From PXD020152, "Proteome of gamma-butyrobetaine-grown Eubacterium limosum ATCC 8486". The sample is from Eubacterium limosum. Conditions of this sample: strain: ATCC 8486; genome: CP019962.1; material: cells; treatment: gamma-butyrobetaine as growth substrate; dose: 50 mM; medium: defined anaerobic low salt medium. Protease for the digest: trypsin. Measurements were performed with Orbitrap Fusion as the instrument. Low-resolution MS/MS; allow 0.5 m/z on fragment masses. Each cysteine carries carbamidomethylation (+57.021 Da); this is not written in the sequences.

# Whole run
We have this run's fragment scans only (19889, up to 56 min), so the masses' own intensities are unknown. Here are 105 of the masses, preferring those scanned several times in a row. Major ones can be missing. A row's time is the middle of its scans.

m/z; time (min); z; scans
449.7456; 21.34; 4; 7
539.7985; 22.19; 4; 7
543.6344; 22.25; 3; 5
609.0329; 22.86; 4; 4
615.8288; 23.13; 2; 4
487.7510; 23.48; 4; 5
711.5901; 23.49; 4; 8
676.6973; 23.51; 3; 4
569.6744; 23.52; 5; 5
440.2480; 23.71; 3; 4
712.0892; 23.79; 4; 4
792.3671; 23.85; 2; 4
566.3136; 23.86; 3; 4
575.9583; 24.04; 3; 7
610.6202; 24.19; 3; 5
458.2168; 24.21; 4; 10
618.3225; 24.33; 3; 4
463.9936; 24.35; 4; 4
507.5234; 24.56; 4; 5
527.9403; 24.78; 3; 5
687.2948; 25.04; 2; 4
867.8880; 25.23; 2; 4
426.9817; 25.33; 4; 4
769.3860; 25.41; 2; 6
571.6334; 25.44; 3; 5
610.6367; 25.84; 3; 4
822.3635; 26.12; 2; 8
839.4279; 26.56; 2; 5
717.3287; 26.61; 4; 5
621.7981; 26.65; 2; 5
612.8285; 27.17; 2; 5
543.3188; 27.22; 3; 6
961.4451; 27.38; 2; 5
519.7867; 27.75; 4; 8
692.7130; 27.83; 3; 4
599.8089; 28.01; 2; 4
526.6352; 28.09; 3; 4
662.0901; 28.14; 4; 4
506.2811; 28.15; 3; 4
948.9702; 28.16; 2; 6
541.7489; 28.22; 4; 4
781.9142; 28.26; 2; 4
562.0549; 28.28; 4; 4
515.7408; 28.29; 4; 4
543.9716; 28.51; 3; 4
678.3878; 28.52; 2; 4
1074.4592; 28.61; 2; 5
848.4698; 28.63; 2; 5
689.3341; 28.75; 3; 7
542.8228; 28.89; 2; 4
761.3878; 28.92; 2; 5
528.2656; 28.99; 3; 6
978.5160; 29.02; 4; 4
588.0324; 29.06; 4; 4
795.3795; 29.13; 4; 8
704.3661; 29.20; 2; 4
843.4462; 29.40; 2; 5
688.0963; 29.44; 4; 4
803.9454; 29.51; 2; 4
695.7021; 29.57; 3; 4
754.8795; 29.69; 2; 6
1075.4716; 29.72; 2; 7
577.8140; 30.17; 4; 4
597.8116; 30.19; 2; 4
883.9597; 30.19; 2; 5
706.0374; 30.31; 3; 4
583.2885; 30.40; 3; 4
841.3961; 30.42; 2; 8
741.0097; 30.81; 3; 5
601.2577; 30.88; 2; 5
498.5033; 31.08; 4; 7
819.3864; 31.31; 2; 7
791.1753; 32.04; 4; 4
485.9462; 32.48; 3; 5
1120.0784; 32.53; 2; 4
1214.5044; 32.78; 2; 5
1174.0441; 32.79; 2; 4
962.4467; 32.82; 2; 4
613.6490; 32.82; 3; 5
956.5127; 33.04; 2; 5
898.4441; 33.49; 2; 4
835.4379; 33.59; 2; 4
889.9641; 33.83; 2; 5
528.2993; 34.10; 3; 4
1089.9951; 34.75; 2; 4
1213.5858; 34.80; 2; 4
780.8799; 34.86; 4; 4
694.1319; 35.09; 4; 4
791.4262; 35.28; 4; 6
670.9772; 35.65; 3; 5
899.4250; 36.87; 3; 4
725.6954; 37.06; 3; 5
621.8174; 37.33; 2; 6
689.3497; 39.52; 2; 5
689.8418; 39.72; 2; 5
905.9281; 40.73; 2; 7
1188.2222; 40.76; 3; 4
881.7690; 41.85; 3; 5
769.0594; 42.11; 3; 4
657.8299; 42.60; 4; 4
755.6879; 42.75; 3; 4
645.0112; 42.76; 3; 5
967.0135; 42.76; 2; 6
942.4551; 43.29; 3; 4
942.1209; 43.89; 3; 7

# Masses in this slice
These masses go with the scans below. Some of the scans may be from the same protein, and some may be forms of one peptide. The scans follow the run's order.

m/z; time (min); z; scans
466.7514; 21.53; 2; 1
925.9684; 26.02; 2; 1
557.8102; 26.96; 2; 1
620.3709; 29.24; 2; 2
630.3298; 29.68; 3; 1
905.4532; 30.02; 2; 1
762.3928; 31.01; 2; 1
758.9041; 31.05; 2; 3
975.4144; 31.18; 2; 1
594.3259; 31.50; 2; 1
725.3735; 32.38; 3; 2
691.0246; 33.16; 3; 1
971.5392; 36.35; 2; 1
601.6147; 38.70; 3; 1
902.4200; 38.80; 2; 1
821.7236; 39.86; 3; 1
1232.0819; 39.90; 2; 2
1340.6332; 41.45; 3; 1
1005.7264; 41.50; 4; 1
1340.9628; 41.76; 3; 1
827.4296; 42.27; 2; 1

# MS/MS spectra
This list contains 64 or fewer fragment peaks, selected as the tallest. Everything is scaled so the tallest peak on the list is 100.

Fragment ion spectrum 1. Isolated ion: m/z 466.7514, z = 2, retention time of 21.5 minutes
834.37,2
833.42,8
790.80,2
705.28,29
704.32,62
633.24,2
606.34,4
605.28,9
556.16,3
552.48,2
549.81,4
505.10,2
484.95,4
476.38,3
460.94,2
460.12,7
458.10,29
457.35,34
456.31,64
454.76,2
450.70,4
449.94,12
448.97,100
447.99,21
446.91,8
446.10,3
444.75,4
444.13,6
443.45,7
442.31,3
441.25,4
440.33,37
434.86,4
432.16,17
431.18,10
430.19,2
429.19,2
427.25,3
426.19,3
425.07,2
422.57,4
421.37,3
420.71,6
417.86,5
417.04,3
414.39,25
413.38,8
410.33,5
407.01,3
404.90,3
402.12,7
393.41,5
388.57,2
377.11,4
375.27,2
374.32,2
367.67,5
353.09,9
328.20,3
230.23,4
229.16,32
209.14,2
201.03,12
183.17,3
Annotation: y3+ +TEK = 377.11, y5+ +EV = 605.28, y6+ +V = 704.32, y6++ = 353.09, y7+ +E = 833.42, b2+ +VE = 229.16, b3+ +V = 328.20, a2+ = 201.03, y5+ M+1 = 606.34, y6+ M+1 = 705.28, y7+ M+1 = 834.37
Shortlist:
  VEVEVTEK (fairly high, 95%)

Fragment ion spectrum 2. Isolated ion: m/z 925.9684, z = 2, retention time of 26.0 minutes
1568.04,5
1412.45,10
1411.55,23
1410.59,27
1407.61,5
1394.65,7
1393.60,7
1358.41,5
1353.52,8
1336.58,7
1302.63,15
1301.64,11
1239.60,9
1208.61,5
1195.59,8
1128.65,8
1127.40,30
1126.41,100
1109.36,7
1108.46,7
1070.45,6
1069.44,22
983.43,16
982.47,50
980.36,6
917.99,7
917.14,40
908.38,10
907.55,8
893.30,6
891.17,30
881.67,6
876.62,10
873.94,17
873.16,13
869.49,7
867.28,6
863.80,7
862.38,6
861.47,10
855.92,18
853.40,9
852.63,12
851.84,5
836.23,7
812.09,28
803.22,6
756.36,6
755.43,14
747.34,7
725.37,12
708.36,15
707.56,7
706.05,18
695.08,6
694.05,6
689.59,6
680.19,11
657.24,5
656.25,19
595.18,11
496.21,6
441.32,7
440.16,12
Annotation: y4+ = 440.16, y6+ +TD = 656.25, y9+ +PND = 982.47, y10+ +S = 1069.44, y11+ +G = 1126.41, y12+ +I = 1239.60, y13+ +N = 1353.52, y14+ +G = 1410.59, y14++ = 706.05, y15++ +V = 755.43, y16++ +L = 812.09, y17++ +E = 876.62, b7+ = 725.37, b9+ +GS = 869.49, b12+ +PND = 1195.59, y8-H2O+ = 867.28, y11-H2O+ = 1108.46, y13-NH3+ = 1336.58, b6-NH3+ = 595.18, b7-NH3+ = 708.36, parent-H2O++ = 917.14, y6+ M+1 = 657.24, y9+ M+1 = 983.43, y10+ M+1 = 1070.45, y11+ M+1 = 1127.40
Shortlist:
  VELVGNIGSPNDTDGVHK (high, 99%)

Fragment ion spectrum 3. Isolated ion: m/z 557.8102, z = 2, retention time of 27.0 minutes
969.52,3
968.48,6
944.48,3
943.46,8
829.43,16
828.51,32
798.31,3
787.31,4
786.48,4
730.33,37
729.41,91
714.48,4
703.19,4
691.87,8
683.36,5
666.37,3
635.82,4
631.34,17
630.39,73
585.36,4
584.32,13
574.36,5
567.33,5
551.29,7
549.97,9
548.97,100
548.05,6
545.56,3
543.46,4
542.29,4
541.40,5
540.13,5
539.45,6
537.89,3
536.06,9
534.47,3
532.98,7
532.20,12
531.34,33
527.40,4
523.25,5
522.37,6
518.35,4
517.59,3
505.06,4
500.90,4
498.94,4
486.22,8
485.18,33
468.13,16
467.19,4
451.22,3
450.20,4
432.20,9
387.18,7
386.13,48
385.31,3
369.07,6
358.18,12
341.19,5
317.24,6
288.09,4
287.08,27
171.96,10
Annotation: y3+ +GLK = 317.24, y4+ +D = 432.20, y5+ +V = 531.34, y6+ +V = 630.39, y7+ +V = 729.41, y8+ +V = 828.51, y9+ +D = 943.46, b2+ +NG = 171.96, b3+ +D = 287.08, b4+ +V = 386.13, b5+ +V = 485.18, b6+ +V = 584.32, b7+ +V = 683.36, b8+ +D = 798.31, b10+ +GL = 968.48, b4-NH3+ = 369.07, b5-H2O+ = 467.19, b5-NH3+ = 468.13, b6-NH3+ = 567.33, b7-NH3+ = 666.37, a4+ = 358.18, parent-H2O++ = 548.97, b4+ M+1 = 387.18, b5+ M+1 = 486.22, y5+ M+1 = 532.20, b6+ M+1 = 585.36, y6+ M+1 = 631.34, y7+ M+1 = 730.33, y8+ M+1 = 829.43, y9+ M+1 = 944.48, b10+ M+1 = 969.52
Shortlist:
  NGDVVVVDGLK (high, 99%)

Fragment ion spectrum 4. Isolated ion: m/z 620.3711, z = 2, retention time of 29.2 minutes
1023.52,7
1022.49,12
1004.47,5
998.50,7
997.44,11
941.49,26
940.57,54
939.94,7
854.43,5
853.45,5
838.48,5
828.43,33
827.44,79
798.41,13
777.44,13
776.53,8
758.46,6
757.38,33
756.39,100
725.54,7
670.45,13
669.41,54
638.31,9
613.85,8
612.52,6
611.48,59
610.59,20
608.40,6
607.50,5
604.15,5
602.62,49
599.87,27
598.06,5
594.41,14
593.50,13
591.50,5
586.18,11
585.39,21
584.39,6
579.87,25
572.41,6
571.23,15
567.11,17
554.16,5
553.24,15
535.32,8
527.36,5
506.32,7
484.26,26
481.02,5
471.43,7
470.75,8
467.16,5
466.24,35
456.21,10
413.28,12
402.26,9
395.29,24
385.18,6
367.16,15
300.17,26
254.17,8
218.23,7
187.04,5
Annotation: y2+ +AK = 218.23, y4+ +AI = 402.26, y7+ +PGI = 669.41, y8+ +S = 756.39, y9+ +A = 827.44, y10+ +I = 940.57, y10++ = 470.75, y11++ +I = 527.36, b2+ +EG = 187.04, b3+ +I = 300.17, b4+ +I = 413.28, b5+ +A = 484.26, b6+ +S = 571.23, b9+ +PGI = 838.48, b11+ +AI = 1022.49, b4-H2O+ = 395.29, b5-H2O+ = 466.24, b6-H2O+ = 553.24, b11-H2O+ = 1004.47, a5+ = 456.21, parent-H2O++ = 611.48, b5-H2O+ M+1 = 467.16, b6-H2O+ M+1 = 554.16, y7+ M+1 = 670.45, y8+ M+1 = 757.38, y9+ M+1 = 828.43, y10+ M+1 = 941.49, b11+ M+1 = 1023.52
Shortlist:
  EGIIASPGIAIAK (high, 99%)

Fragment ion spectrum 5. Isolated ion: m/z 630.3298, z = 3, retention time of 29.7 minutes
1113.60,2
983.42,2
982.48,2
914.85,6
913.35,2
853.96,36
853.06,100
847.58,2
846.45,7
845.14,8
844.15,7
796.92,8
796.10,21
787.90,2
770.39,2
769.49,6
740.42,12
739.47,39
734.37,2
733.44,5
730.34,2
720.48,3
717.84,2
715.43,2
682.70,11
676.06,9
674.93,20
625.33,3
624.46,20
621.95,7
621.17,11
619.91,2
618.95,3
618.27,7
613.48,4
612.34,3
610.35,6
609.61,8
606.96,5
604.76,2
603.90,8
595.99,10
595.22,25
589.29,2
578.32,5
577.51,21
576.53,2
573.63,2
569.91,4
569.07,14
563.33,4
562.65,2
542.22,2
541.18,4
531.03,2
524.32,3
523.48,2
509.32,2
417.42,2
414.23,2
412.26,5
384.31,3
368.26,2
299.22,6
Annotation: y12++ = 674.93, y13++ +E = 739.47, y14++ +L = 796.10, y15++ +N = 853.06, y15+++ = 569.07, b3+ +ALN = 299.22, b4+ +L = 412.26, b5+ +E = 541.18, b5-NH3+ = 524.32
Shortlist:
  ALNLETGEEVKEMVQAK (high, 99%)

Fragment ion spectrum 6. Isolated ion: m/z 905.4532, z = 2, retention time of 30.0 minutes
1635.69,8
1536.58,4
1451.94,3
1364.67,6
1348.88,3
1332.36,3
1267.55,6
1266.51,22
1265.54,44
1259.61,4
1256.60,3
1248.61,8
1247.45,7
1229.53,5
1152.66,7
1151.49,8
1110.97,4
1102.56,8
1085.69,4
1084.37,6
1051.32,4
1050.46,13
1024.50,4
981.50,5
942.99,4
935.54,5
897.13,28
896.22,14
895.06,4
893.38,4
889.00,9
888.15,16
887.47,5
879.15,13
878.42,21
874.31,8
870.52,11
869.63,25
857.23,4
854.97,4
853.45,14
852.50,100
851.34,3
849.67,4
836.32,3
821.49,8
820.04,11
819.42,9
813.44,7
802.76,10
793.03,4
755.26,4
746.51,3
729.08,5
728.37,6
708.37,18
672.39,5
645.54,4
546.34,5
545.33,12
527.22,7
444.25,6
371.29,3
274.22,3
Annotation: y4+ = 444.25, y6+ +YT = 708.37, y7+ +L = 821.49, y8+ +N = 935.54, y9+ +D = 1050.46, y10+ +T = 1151.49, y12+ +VN = 1364.67, y15++ +EGS = 819.42, y16++ +A = 854.97, b11+ = 1102.56, b15+ = 1536.58, b16+ +V = 1635.69, b9-H2O+ = 857.23, b11-H2O+ = 1084.37, y5+ or b6+ = 545.33, y11+ or b12+ = 1265.54, parent-H2O++ = 896.22, y9+ M+1 = 1051.32, y10+ M+1 = 1152.66
Shortlist:
  TAEGSVNTDNLYTGLVR (high, 99%)

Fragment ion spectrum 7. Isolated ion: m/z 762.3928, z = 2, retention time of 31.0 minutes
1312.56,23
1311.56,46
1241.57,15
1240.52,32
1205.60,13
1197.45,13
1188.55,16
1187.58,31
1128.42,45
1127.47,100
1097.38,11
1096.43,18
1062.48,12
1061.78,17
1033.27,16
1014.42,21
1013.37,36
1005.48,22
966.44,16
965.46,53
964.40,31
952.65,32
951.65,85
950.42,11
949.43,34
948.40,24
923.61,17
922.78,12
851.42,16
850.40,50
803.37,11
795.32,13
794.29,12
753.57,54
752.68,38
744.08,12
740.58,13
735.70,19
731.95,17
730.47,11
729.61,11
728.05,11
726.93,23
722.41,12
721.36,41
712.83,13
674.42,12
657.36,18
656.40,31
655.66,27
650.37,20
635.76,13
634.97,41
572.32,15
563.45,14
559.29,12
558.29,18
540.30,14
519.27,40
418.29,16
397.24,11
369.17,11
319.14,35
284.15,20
Annotation: y3+ +N[+0.9840]GK = 319.14, y4+ +V = 418.29, y5+ +T = 519.27, y6+ +M = 650.37, y7+ +A = 721.36, y8+ +E = 850.40, y9+ +Y = 1013.37, y10+ +N = 1127.47, y11+ +I = 1240.52, y12+ +A = 1311.56, y13++ +L = 712.83, b3+ +VLA = 284.15, b4+ +I = 397.24, b6+ +NY = 674.42, b7+ +E = 803.37, b9+ +AM = 1005.48, b11+ +TV = 1205.60, b11-H2O+ = 1187.58, a4+ = 369.17, b6-H2O+ or y12++ = 656.40, parent-H2O++ = 753.57, y7+ M+1 = 722.41, y8+ M+1 = 851.42, y9+ M+1 = 1014.42, y10+ M+1 = 1128.42, y11+ M+1 = 1241.57, y12+ M+1 = 1312.56
Shortlist:
  VLAINYEAMTVN[+0.9840]GK (fairly high, 95%)

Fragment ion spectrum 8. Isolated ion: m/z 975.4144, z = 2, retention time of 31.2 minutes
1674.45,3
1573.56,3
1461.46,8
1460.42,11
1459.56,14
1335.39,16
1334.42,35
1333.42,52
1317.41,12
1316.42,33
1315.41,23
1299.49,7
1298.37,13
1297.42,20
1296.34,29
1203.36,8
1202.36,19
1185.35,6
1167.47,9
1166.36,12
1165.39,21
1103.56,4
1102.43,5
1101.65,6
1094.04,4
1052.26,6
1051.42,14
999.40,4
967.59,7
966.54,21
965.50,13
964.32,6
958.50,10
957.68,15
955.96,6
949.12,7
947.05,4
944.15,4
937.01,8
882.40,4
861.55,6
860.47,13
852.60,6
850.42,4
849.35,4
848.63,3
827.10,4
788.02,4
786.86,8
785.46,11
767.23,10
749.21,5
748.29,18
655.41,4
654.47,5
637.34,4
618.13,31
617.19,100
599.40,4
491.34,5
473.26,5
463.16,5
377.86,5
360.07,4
Annotation: y5+ = 617.19, y6+ +M = 748.29, y7+ +T = 849.35, y8+ +D = 964.32, y9+ +S = 1051.42, y10+ +N = 1165.39, y11+ +M = 1296.34, y12+ +Y = 1459.56, y13++ +L = 786.86, y14++ +F = 860.47, b4+ = 491.34, b5+ +Y = 654.47, b6+ +M = 785.46, b10+ = 1202.36, b11+ +M = 1333.42, b14+ +PDE = 1674.45, b3-H2O+ = 360.07, b4-H2O+ = 473.26, b6-H2O+ = 767.23, b7-NH3+ = 882.40, b10-NH3+ = 1185.35, b11-H2O+ = 1315.41, b11-NH3+ = 1316.42, a4+ = 463.16, parent-H2O++ = 966.54, y5+ M+1 = 618.13, y6+ M+1 = 749.21, y9+ M+1 = 1052.26, y10+ M+1 = 1166.36, b10+ M+1 = 1203.36, y11+ M+1 = 1297.42, b11-NH3+ M+1 = 1317.41, b11+ M+1 = 1334.42, y12+ M+1 = 1460.42
Shortlist:
  TEFLYMNSDTMPDEEK (high, 99%)

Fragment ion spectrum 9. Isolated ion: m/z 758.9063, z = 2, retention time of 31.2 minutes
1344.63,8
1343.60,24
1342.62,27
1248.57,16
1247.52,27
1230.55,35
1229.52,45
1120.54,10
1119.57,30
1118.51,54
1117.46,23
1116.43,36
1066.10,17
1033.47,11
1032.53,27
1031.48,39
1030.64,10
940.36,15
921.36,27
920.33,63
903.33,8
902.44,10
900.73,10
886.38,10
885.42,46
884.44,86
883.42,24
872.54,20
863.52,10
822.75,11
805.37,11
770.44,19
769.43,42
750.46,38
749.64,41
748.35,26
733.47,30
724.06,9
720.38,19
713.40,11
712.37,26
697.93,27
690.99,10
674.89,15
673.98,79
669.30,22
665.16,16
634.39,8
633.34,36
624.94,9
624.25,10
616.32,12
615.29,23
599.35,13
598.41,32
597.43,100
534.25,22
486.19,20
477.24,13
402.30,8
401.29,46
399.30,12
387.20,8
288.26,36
Annotation: y2+ +IR = 288.26, y3+ +I = 401.29, y5+ +PV = 597.43, y6+ +D = 712.37, y7+ +G = 769.43, y8+ +N[+0.9840] = 884.44, y9+ +F = 1031.48, y10+ +S = 1118.51, y11+ +E = 1247.52, y11++ = 624.25, y12++ +V = 673.98, b4+ = 399.30, b5+ +S = 486.19, b6+ +F = 633.34, b7+ +N[+0.9840] = 748.35, b8+ +G = 805.37, b9+ +D = 920.33, b11+ +PV = 1116.43, b12+ +I = 1229.52, b13+ +I = 1342.62, b6-H2O+ = 615.29, parent-H2O++ = 749.64, y3+ M+1 = 402.30, y5+ M+1 = 598.41, b6-H2O+ M+1 = 616.32, b6+ M+1 = 634.39, y6+ M+1 = 713.40, y7+ M+1 = 770.44, y8+ M+1 = 885.42, b9+ M+1 = 921.36, y9+ M+1 = 1032.53, b11+ M+1 = 1117.46, y10+ M+1 = 1119.57, b12+ M+1 = 1230.55, y11+ M+1 = 1248.57, b13+ M+1 = 1343.60
Shortlist:
  AVVESFN[+0.9840]GDPVIIR (high, 98%)

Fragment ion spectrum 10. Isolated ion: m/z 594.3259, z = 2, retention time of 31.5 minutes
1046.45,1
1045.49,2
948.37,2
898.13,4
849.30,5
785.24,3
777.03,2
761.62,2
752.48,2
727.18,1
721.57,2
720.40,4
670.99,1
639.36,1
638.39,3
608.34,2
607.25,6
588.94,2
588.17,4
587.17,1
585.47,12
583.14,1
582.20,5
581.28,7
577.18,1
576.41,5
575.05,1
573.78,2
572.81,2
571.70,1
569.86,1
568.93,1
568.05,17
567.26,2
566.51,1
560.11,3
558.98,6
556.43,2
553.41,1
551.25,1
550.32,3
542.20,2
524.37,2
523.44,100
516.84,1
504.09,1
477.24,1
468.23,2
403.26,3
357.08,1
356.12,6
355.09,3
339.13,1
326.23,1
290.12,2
Annotation: y2+ +DR = 290.12, y3+ +L = 403.26, y4+ +F = 550.32, y5+ +G = 607.25, y6+ +I = 720.40, y7+ +E = 849.30, y9++ +PV = 523.44, y10++ +A = 558.98, b5+ = 468.23, b6+ +I = 581.28, b7+ +G = 638.39, b8+ +F = 785.24, parent-H2O++ = 585.47, y4+ M+1 = 551.25, y5+ M+1 = 608.34, b7+ M+1 = 639.36, y6+ M+1 = 721.57
Shortlist:
  AAPVEIGFLDR (high, 99%)

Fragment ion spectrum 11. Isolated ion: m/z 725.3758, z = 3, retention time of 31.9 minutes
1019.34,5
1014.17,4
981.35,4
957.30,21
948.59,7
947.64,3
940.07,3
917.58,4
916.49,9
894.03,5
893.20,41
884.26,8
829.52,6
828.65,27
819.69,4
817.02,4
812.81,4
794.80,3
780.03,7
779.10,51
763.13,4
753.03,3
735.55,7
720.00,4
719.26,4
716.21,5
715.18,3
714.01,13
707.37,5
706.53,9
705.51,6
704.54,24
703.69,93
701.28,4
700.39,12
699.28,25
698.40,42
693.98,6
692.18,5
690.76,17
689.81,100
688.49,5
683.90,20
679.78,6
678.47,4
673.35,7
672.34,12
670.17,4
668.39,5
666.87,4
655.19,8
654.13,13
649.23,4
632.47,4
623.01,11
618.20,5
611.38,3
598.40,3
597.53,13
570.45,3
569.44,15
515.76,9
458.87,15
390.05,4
Annotation: y5+ = 569.44, y6+ +H = 706.53, y8+ +PL = 916.49, y8++ = 458.87, y9++ +N = 515.76, y10++ +Y = 597.53, y11++ +L = 654.13, y13++ +SY = 779.10, y14++ +V = 828.65, y15++ +E = 893.20, y16++ +Q = 957.30, y17++ +N = 1014.17, b3+ +M[+15.9949]NQ = 390.05, b5+ +EV = 618.20, b8+ +SYL = 981.35, y15-H2O++ = 884.26, y5+ M+1 = 570.45, y6+ M+1 = 707.37, y8+ M+1 = 917.58
Shortlist:
  M[+15.9949]NQEVSYLYNPLHPAILR (high, 99%)

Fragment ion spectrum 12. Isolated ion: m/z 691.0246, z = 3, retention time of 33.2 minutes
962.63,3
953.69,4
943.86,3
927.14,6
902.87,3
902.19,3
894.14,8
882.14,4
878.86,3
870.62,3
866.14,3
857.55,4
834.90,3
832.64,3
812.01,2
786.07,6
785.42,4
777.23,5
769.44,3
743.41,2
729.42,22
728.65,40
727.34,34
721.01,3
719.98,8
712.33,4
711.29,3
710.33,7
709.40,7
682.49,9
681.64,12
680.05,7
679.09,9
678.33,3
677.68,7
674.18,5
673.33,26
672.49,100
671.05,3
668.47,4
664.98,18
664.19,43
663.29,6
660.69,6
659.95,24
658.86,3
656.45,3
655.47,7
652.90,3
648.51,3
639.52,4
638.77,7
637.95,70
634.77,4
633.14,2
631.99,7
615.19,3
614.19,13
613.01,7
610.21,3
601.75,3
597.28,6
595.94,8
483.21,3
Annotation: y12++ = 672.49, y13++ +L = 728.65, b5+ = 614.19, b6+ +L = 727.34, y13-H2O++ = 719.98, b5+ M+1 = 615.19
Shortlist:
  EWNALLPNENSETIQIAK via the M+1 peak (low, 60%)

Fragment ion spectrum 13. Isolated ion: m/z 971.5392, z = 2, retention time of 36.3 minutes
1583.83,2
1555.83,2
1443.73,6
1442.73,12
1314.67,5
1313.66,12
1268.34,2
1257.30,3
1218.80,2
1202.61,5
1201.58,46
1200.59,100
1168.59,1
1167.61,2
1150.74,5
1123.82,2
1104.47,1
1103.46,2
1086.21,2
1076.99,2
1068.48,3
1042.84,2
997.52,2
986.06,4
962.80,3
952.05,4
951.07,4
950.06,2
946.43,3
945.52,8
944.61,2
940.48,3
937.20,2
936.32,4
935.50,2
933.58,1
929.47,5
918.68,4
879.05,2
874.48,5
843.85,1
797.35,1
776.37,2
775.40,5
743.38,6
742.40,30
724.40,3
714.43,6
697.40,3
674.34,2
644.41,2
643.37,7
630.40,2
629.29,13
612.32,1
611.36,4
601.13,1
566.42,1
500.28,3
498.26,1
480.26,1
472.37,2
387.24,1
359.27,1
Annotation: y6+ = 674.34, y7+ +T = 775.40, y8+ +V = 874.48, y9+ +A = 945.52, y12+ +PSA = 1200.59, y13+ +I = 1313.66, y14+ +E = 1442.73, b5+ = 500.28, b6+ +E = 629.29, b7+ +I = 742.40, b10+ +PSA = 997.52, b11+ +A = 1068.48, b12+ +V = 1167.61, b16+ = 1583.83, b6-H2O+ = 611.36, b7-H2O+ = 724.40, a7+ = 714.43, b6-H2O+ M+1 = 612.32, b6+ M+1 = 630.40, b7+ M+1 = 743.38, y7+ M+1 = 776.37, y9+ M+1 = 946.43, b12+ M+1 = 1168.59, y12+ M+1 = 1201.58, y13+ M+1 = 1314.67, y14+ M+1 = 1443.73
Shortlist:
  VGVMIEIPSAAVTSDIIAR (high, 99%)

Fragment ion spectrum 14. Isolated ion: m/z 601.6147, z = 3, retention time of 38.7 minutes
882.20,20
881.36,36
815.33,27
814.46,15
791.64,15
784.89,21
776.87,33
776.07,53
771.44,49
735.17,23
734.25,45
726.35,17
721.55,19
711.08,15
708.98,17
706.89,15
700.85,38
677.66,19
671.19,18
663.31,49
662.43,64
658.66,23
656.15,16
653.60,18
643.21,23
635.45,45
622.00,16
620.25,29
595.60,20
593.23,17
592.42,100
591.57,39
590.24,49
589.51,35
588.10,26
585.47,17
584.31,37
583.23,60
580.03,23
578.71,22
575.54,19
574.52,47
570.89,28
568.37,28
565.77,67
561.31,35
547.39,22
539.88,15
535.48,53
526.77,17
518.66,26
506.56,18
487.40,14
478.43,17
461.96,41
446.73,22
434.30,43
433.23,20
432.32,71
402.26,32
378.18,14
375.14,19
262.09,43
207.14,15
Annotation: y2+ +SR = 262.09, y3+ +L = 375.14, y4+ +G = 432.32, y5+ +E = 561.31, y6+ +T = 662.43, y8++ +ME = 461.96, y9++ +F = 535.48, y10++ +A = 570.89, y14++ = 784.89, b5+ = 592.42, b7+ +AA = 734.25, b8+ +F = 881.36, b11++ +MET = 622.00, b14++ +EGL = 771.44, a2+ = 207.14, y4+ M+1 = 433.23, b5+ M+1 = 593.23, b7+ M+1 = 735.17, b8+ M+1 = 882.20
Shortlist:
  SFDELAAFMETEGLSR (high, 99%)

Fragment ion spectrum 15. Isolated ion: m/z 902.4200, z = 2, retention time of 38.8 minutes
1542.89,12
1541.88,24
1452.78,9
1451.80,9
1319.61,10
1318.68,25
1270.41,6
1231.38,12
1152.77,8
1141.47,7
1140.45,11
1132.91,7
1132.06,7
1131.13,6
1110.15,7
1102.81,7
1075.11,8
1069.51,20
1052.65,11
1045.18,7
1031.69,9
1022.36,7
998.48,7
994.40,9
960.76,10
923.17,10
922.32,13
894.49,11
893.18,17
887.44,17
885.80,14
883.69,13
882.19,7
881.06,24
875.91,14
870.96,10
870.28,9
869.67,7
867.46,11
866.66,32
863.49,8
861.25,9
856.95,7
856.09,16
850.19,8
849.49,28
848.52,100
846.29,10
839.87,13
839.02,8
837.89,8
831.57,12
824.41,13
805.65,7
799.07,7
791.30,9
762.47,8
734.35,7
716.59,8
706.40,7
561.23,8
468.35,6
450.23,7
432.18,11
Annotation: y4+ = 432.18, y5+ +E = 561.23, y7+ +ET = 791.30, y8+ +M = 922.32, y9+ +F = 1069.51, y10+ +A = 1140.45, b7+ = 734.35, b8-H2O+ = 863.49, b9-H2O+ = 994.40, a7+ = 706.40, parent-H2O++ = 893.18, y8+ M+1 = 923.17
Shortlist:
  SFDELAAFMETEGLSR via the M+1 peak (high, 99%)

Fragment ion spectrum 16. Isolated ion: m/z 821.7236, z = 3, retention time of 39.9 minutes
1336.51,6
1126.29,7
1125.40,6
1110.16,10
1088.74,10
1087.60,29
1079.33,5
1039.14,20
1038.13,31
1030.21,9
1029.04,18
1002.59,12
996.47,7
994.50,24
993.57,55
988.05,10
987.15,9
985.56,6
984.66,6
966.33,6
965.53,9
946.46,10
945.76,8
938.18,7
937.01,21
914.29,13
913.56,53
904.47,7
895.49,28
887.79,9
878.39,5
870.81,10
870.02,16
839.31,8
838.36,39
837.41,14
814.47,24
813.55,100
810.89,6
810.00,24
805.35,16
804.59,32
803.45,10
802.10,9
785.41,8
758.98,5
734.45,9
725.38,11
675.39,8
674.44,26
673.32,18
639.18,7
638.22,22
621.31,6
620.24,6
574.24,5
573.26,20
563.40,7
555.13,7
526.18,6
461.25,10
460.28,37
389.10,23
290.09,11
Annotation: y2+ +DR = 290.09, y3+ +V = 389.10, y4+ +A = 460.28, y5+ +L = 573.26, y6+ +T = 674.44, y7+ +Y = 837.41, y8+ +Q = 965.53, y9+ +C = 1125.40, y9++ = 563.40, y12++ +NDL = 734.45, y14++ +GT = 813.55, y15++ +I = 870.02, y16++ +S = 913.56, y17++ +F = 987.15, b5+ = 638.22, b7+ +SI = 838.36, b9+ +GT = 996.47, b17++ = 1002.59, b18++ +A = 1038.13, b19++ +V = 1087.60, y11-NH3+ = 1336.51, y16-H2O++ = 904.47, b16-H2O++ = 937.01, b17-H2O++ = 993.57, b18-H2O++ = 1029.04, b6+ or y12-H2O++ = 725.38, y14-H2O++ or b14-H2O++ = 804.59, b15++ or b8+ = 895.49, y4+ M+1 = 461.25, y5+ M+1 = 574.24, b5+ M+1 = 639.18, y6+ M+1 = 675.39, b7+ M+1 = 839.31
Shortlist:
  EVDFFSIGTNDLCQYTLAVDR (high, 99%)

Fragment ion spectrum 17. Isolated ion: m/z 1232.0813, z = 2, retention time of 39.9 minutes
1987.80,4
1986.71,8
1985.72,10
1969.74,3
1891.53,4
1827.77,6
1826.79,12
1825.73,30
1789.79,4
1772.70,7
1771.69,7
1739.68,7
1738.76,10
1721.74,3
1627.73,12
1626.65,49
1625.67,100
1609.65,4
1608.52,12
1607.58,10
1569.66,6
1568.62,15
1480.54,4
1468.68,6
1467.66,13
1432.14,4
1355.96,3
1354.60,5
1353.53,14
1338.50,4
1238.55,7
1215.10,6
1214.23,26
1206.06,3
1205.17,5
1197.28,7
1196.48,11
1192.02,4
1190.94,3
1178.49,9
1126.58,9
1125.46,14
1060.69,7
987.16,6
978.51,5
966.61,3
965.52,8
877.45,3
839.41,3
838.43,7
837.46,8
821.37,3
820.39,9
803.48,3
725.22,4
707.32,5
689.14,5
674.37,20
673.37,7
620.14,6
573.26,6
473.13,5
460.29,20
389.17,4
Same neutral mass as scan 16, in a different charge state and at about the same time. The peaks in common include that scan's y3+, y4+, y5+, y6+, y7+, y8+, y9+ and y17++.
Annotation: y3+ +VDR = 389.17, y4+ +A = 460.29, y5+ +L = 573.26, y6+ +T = 674.37, y7+ +Y = 837.46, y8+ +Q = 965.52, y9+ +C = 1125.46, y10+ +L = 1238.55, y11+ +D = 1353.53, y12+ +N = 1467.66, y13+ +T = 1568.62, y14+ +G = 1625.67, y15+ +I = 1738.76, y16+ +S = 1825.73, y17++ +F = 987.16, y18++ +F = 1060.69, b6+ = 725.22, b12+ = 1338.50, b15+ +CQY = 1789.79, y15-NH3+ = 1721.74, b4-H2O+ = 473.13, b5-H2O+ = 620.14, b6-H2O+ = 707.32, b8-H2O+ = 877.45, b13-H2O+ = 1480.54, b15-H2O+ = 1771.69, b17-H2O+ = 1985.72, y7-NH3+ or b7-H2O+ = 820.39, y8+ M+1 = 966.61, y9+ M+1 = 1126.58, y11+ M+1 = 1354.60, y12+ M+1 = 1468.68, y13+ M+1 = 1569.66, y15+ M+1 = 1739.68, y16+ M+1 = 1826.79, b17-H2O+ M+1 = 1986.71
Shortlist:
  EVDFFSIGTNDLCQYTLAVDR (high, 99%)

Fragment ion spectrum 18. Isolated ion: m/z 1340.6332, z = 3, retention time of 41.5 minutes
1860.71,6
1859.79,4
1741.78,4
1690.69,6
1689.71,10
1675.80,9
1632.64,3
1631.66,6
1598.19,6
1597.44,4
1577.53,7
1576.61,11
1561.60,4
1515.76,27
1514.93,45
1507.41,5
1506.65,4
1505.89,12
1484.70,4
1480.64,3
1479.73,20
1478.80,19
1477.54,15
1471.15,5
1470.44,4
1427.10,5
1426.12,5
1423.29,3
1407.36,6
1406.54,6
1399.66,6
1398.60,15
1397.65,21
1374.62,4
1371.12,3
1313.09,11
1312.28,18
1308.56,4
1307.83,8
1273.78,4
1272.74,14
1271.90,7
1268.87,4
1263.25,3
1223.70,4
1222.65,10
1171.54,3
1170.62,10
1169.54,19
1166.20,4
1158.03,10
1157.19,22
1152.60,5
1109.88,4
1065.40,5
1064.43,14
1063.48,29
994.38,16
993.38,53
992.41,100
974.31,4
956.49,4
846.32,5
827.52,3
Annotation: y9+ = 992.41, y10+ +A = 1063.48, y13+ +DDL = 1406.54, y14+ +A = 1477.54, y15+ +V = 1576.61, y16+ +I = 1689.71, y24++ = 1312.28, y26++ +DI = 1426.12, b8+ = 827.52, b9+ +E = 956.49, b11+ +NV = 1169.54, b13+ +DI = 1397.65, b14+ +S = 1484.70, b21++ = 1166.20, b22++ +I = 1222.65, b28++ = 1514.93, y9-H2O+ = 974.31, b11-NH3+ = 1152.60, b21-H2O++ = 1157.19, b28-H2O++ = 1505.89, y9+ M+1 = 993.38, y10+ M+1 = 1064.43, b11+ M+1 = 1170.62, b13+ M+1 = 1398.60, y13+ M+1 = 1407.36, y15+ M+1 = 1577.53, y16+ M+1 = 1690.69
Shortlist:
  VLNNVMGVENVDISCLDEDTIIVADDLAPSDTAQMDK (fairly high, 90%)

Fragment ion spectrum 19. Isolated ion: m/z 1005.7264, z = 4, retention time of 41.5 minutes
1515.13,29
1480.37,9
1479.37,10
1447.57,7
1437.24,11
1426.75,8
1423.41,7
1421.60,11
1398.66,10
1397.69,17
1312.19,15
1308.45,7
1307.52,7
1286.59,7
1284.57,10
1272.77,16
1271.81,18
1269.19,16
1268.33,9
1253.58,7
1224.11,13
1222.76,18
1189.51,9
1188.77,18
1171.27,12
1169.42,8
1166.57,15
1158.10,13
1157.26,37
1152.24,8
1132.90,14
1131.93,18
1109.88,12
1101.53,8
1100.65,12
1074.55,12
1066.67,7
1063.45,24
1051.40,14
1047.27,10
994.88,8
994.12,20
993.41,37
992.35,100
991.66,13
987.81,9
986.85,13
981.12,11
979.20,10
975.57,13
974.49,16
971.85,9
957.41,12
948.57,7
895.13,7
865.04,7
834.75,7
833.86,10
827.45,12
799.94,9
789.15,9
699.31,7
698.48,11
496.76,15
Same neutral mass as scan 18, at another charge and at about the same time. Recurring here: that scan's b8+, b11+, b13+, b22++, b28++, y9+, y10+ and y24++.
Annotation: y8+ = 895.13, y9+ +P = 992.35, y9++ = 496.76, y10+ +A = 1063.45, y20++ = 1074.55, y21++ +D = 1131.93, y22++ +L = 1188.77, y24++ +SC = 1312.19, b8+ = 827.45, b11+ +ENV = 1169.42, b12+ +D = 1284.57, b13+ +I = 1397.69, b20++ = 1109.88, b22++ +II = 1222.76, b24++ +VA = 1307.52, b27++ +DDL = 1479.37, b28++ +A = 1515.13, y9-H2O+ = 974.49, b20-H2O++ = 1100.65, b21-H2O++ = 1157.26, y9+ M+1 = 993.41, b13+ M+1 = 1398.66
Shortlist:
  VLNNVMGVENVDISCLDEDTIIVADDLAPSDTAQMDK (fairly high, 90%)

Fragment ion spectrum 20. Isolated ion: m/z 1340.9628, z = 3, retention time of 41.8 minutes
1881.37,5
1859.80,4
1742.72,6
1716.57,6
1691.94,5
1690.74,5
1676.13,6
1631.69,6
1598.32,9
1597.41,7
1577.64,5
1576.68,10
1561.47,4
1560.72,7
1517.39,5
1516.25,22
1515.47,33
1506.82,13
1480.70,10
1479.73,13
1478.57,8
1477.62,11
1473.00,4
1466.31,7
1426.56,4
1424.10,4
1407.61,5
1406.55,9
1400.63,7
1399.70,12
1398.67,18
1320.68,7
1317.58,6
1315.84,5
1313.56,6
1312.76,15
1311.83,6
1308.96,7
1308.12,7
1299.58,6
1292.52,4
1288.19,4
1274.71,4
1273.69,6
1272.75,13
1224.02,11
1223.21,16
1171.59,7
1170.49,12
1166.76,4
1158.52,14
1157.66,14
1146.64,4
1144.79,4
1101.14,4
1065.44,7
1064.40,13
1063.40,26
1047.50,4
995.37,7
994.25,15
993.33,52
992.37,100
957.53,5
Annotation: y9+ = 992.37, y10+ +A = 1063.40, y13+ +DDL = 1406.55, y14+ +A = 1477.62, y15+ +V = 1576.68, y29++ = 1597.41, b9+ = 957.53, b11+ +NV = 1170.49, b13+ +DI = 1398.67, b22++ = 1223.21, b23++ +V = 1272.75, b24++ +A = 1308.12, b27++ +DDL = 1479.73, b28++ +A = 1515.47, y11-H2O+ = 1158.52, b21-H2O++ = 1157.66, b30-H2O++ = 1598.32, y9+ M+1 = 993.33, y10+ M+1 = 1064.40, b11+ M+1 = 1171.59, b13+ M+1 = 1399.70, y13+ M+1 = 1407.61, y14+ M+1 = 1478.57, y15+ M+1 = 1577.64
Shortlist:
  VLNN[+0.9840]VMGVENVDISCLDEDTIIVADDLAPSDTAQMDK (low, 40%)
  VLN[+0.9840]NVMGVENVDISCLDEDTIIVADDLAPSDTAQMDK (very low, 35%)
  VLNNVMGVEN[+0.9840]VDISCLDEDTIIVADDLAPSDTAQMDK (very low, 10%)

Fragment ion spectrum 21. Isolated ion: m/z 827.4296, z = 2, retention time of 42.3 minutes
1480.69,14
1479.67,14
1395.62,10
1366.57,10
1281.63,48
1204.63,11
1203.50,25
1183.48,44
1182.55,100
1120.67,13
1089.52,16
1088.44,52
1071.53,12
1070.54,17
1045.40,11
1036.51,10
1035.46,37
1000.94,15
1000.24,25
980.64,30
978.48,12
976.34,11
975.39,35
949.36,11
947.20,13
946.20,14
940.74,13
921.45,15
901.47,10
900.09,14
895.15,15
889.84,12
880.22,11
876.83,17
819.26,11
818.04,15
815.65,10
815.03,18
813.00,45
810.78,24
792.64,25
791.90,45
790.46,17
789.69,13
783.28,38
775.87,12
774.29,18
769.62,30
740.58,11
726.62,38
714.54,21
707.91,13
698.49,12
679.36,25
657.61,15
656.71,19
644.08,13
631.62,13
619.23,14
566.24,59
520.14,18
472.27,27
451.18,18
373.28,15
Annotation: y3+ +YLR = 451.18, y4+ +D = 566.24, y5+ +I = 679.36, y8+ +DQL = 1035.46, y9+ +F = 1182.55, y10+ +V = 1281.63, y12++ +GL = 726.62, b5+ = 472.27, b6+ +F = 619.23, b9+ +DQL = 975.39, b10+ +I = 1088.44, b11+ +D = 1203.50, b12+ +Y = 1366.57, b13+ +L = 1479.67, b10-H2O+ = 1070.54, b9+ M+1 = 976.34, y8+ M+1 = 1036.51, b10-H2O+ M+1 = 1071.53, b10+ M+1 = 1089.52, y9+ M+1 = 1183.48, b11+ M+1 = 1204.63, b13+ M+1 = 1480.69
Shortlist:
  DSGLVFDQLIDYLR (high, 99%)

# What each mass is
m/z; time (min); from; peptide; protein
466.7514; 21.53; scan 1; VEVEVTEK; ptsP
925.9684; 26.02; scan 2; VELVGNIGSPNDTDGVHK; ptsP
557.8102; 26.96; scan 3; NGDVVVVDGLK; ptsP
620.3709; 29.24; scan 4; EGIIASPGIAIAK; ptsP
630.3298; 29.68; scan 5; ALNLETGEEVKEMVQAK; ptsP
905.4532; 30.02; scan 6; TAEGSVNTDNLYTGLVR; DNA-directed DNA polymerase (A0AAC9QUS2)
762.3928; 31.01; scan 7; VLAINYEAMTVN[+0.9840]GK; Uncharacterized protein (A0AAC9W392)
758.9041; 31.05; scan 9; AVVESFN[+0.9840]GDPVIIR; ptsP
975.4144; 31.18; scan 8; TEFLYMNSDTMPDEEK; ptsP
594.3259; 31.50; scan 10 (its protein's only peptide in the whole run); AAPVEIGFLDR; Propanediol utilization protein (A0A0U2VPX0) (rests on one peptide)
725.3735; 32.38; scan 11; M[+15.9949]NQEVSYLYNPLHPAILR; ptsP
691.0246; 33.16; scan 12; EWNALLPNENSETIQIAK via the M+1 peak (uncertain); Uncharacterized protein (A0AAC9W392), if the peptide is right
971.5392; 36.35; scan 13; VGVMIEIPSAAVTSDIIAR; ptsP
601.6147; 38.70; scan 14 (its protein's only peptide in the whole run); SFDELAAFMETEGLSR; Transcriptional regulator (A0AAC9W1T5) (rests on one peptide)
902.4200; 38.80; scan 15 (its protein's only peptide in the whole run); SFDELAAFMETEGLSR via the M+1 peak; Transcriptional regulator (A0AAC9W1T5) (rests on one peptide)
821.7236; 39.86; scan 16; EVDFFSIGTNDLCQYTLAVDR; ptsP
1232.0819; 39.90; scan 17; EVDFFSIGTNDLCQYTLAVDR; ptsP
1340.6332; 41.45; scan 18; VLNNVMGVENVDISCLDEDTIIVADDLAPSDTAQMDK; ptsP
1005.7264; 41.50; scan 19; VLNNVMGVENVDISCLDEDTIIVADDLAPSDTAQMDK; ptsP
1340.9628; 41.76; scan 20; VLNN[+0.9840]VMGVENVDISCLDEDTIIVADDLAPSDTAQMDK (site uncertain); ptsP
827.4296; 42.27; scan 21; DSGLVFDQLIDYLR; DNA-directed DNA polymerase (A0AAC9QUS2)

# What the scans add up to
- Scans 1, 2, 3, 4, 5, 8, 9, 11, 13, 16, 17, 18, 19 and 20: 11 peptides of Phosphoenolpyruvate-protein phosphotransferase (ptsP, A0AAC9QV29). These scans cover residues 4-16, 23-30, 136-172, 213-223, 268-285, 296-311, 318-331, 425-482 and 552-568 of its 577 residues.
- Scans 6 and 21: 2 peptides of DNA-directed DNA polymerase (B2M23_11710, A0AAC9QUS2). These scans cover residues 279-292 and 460-476 of its 576 residues.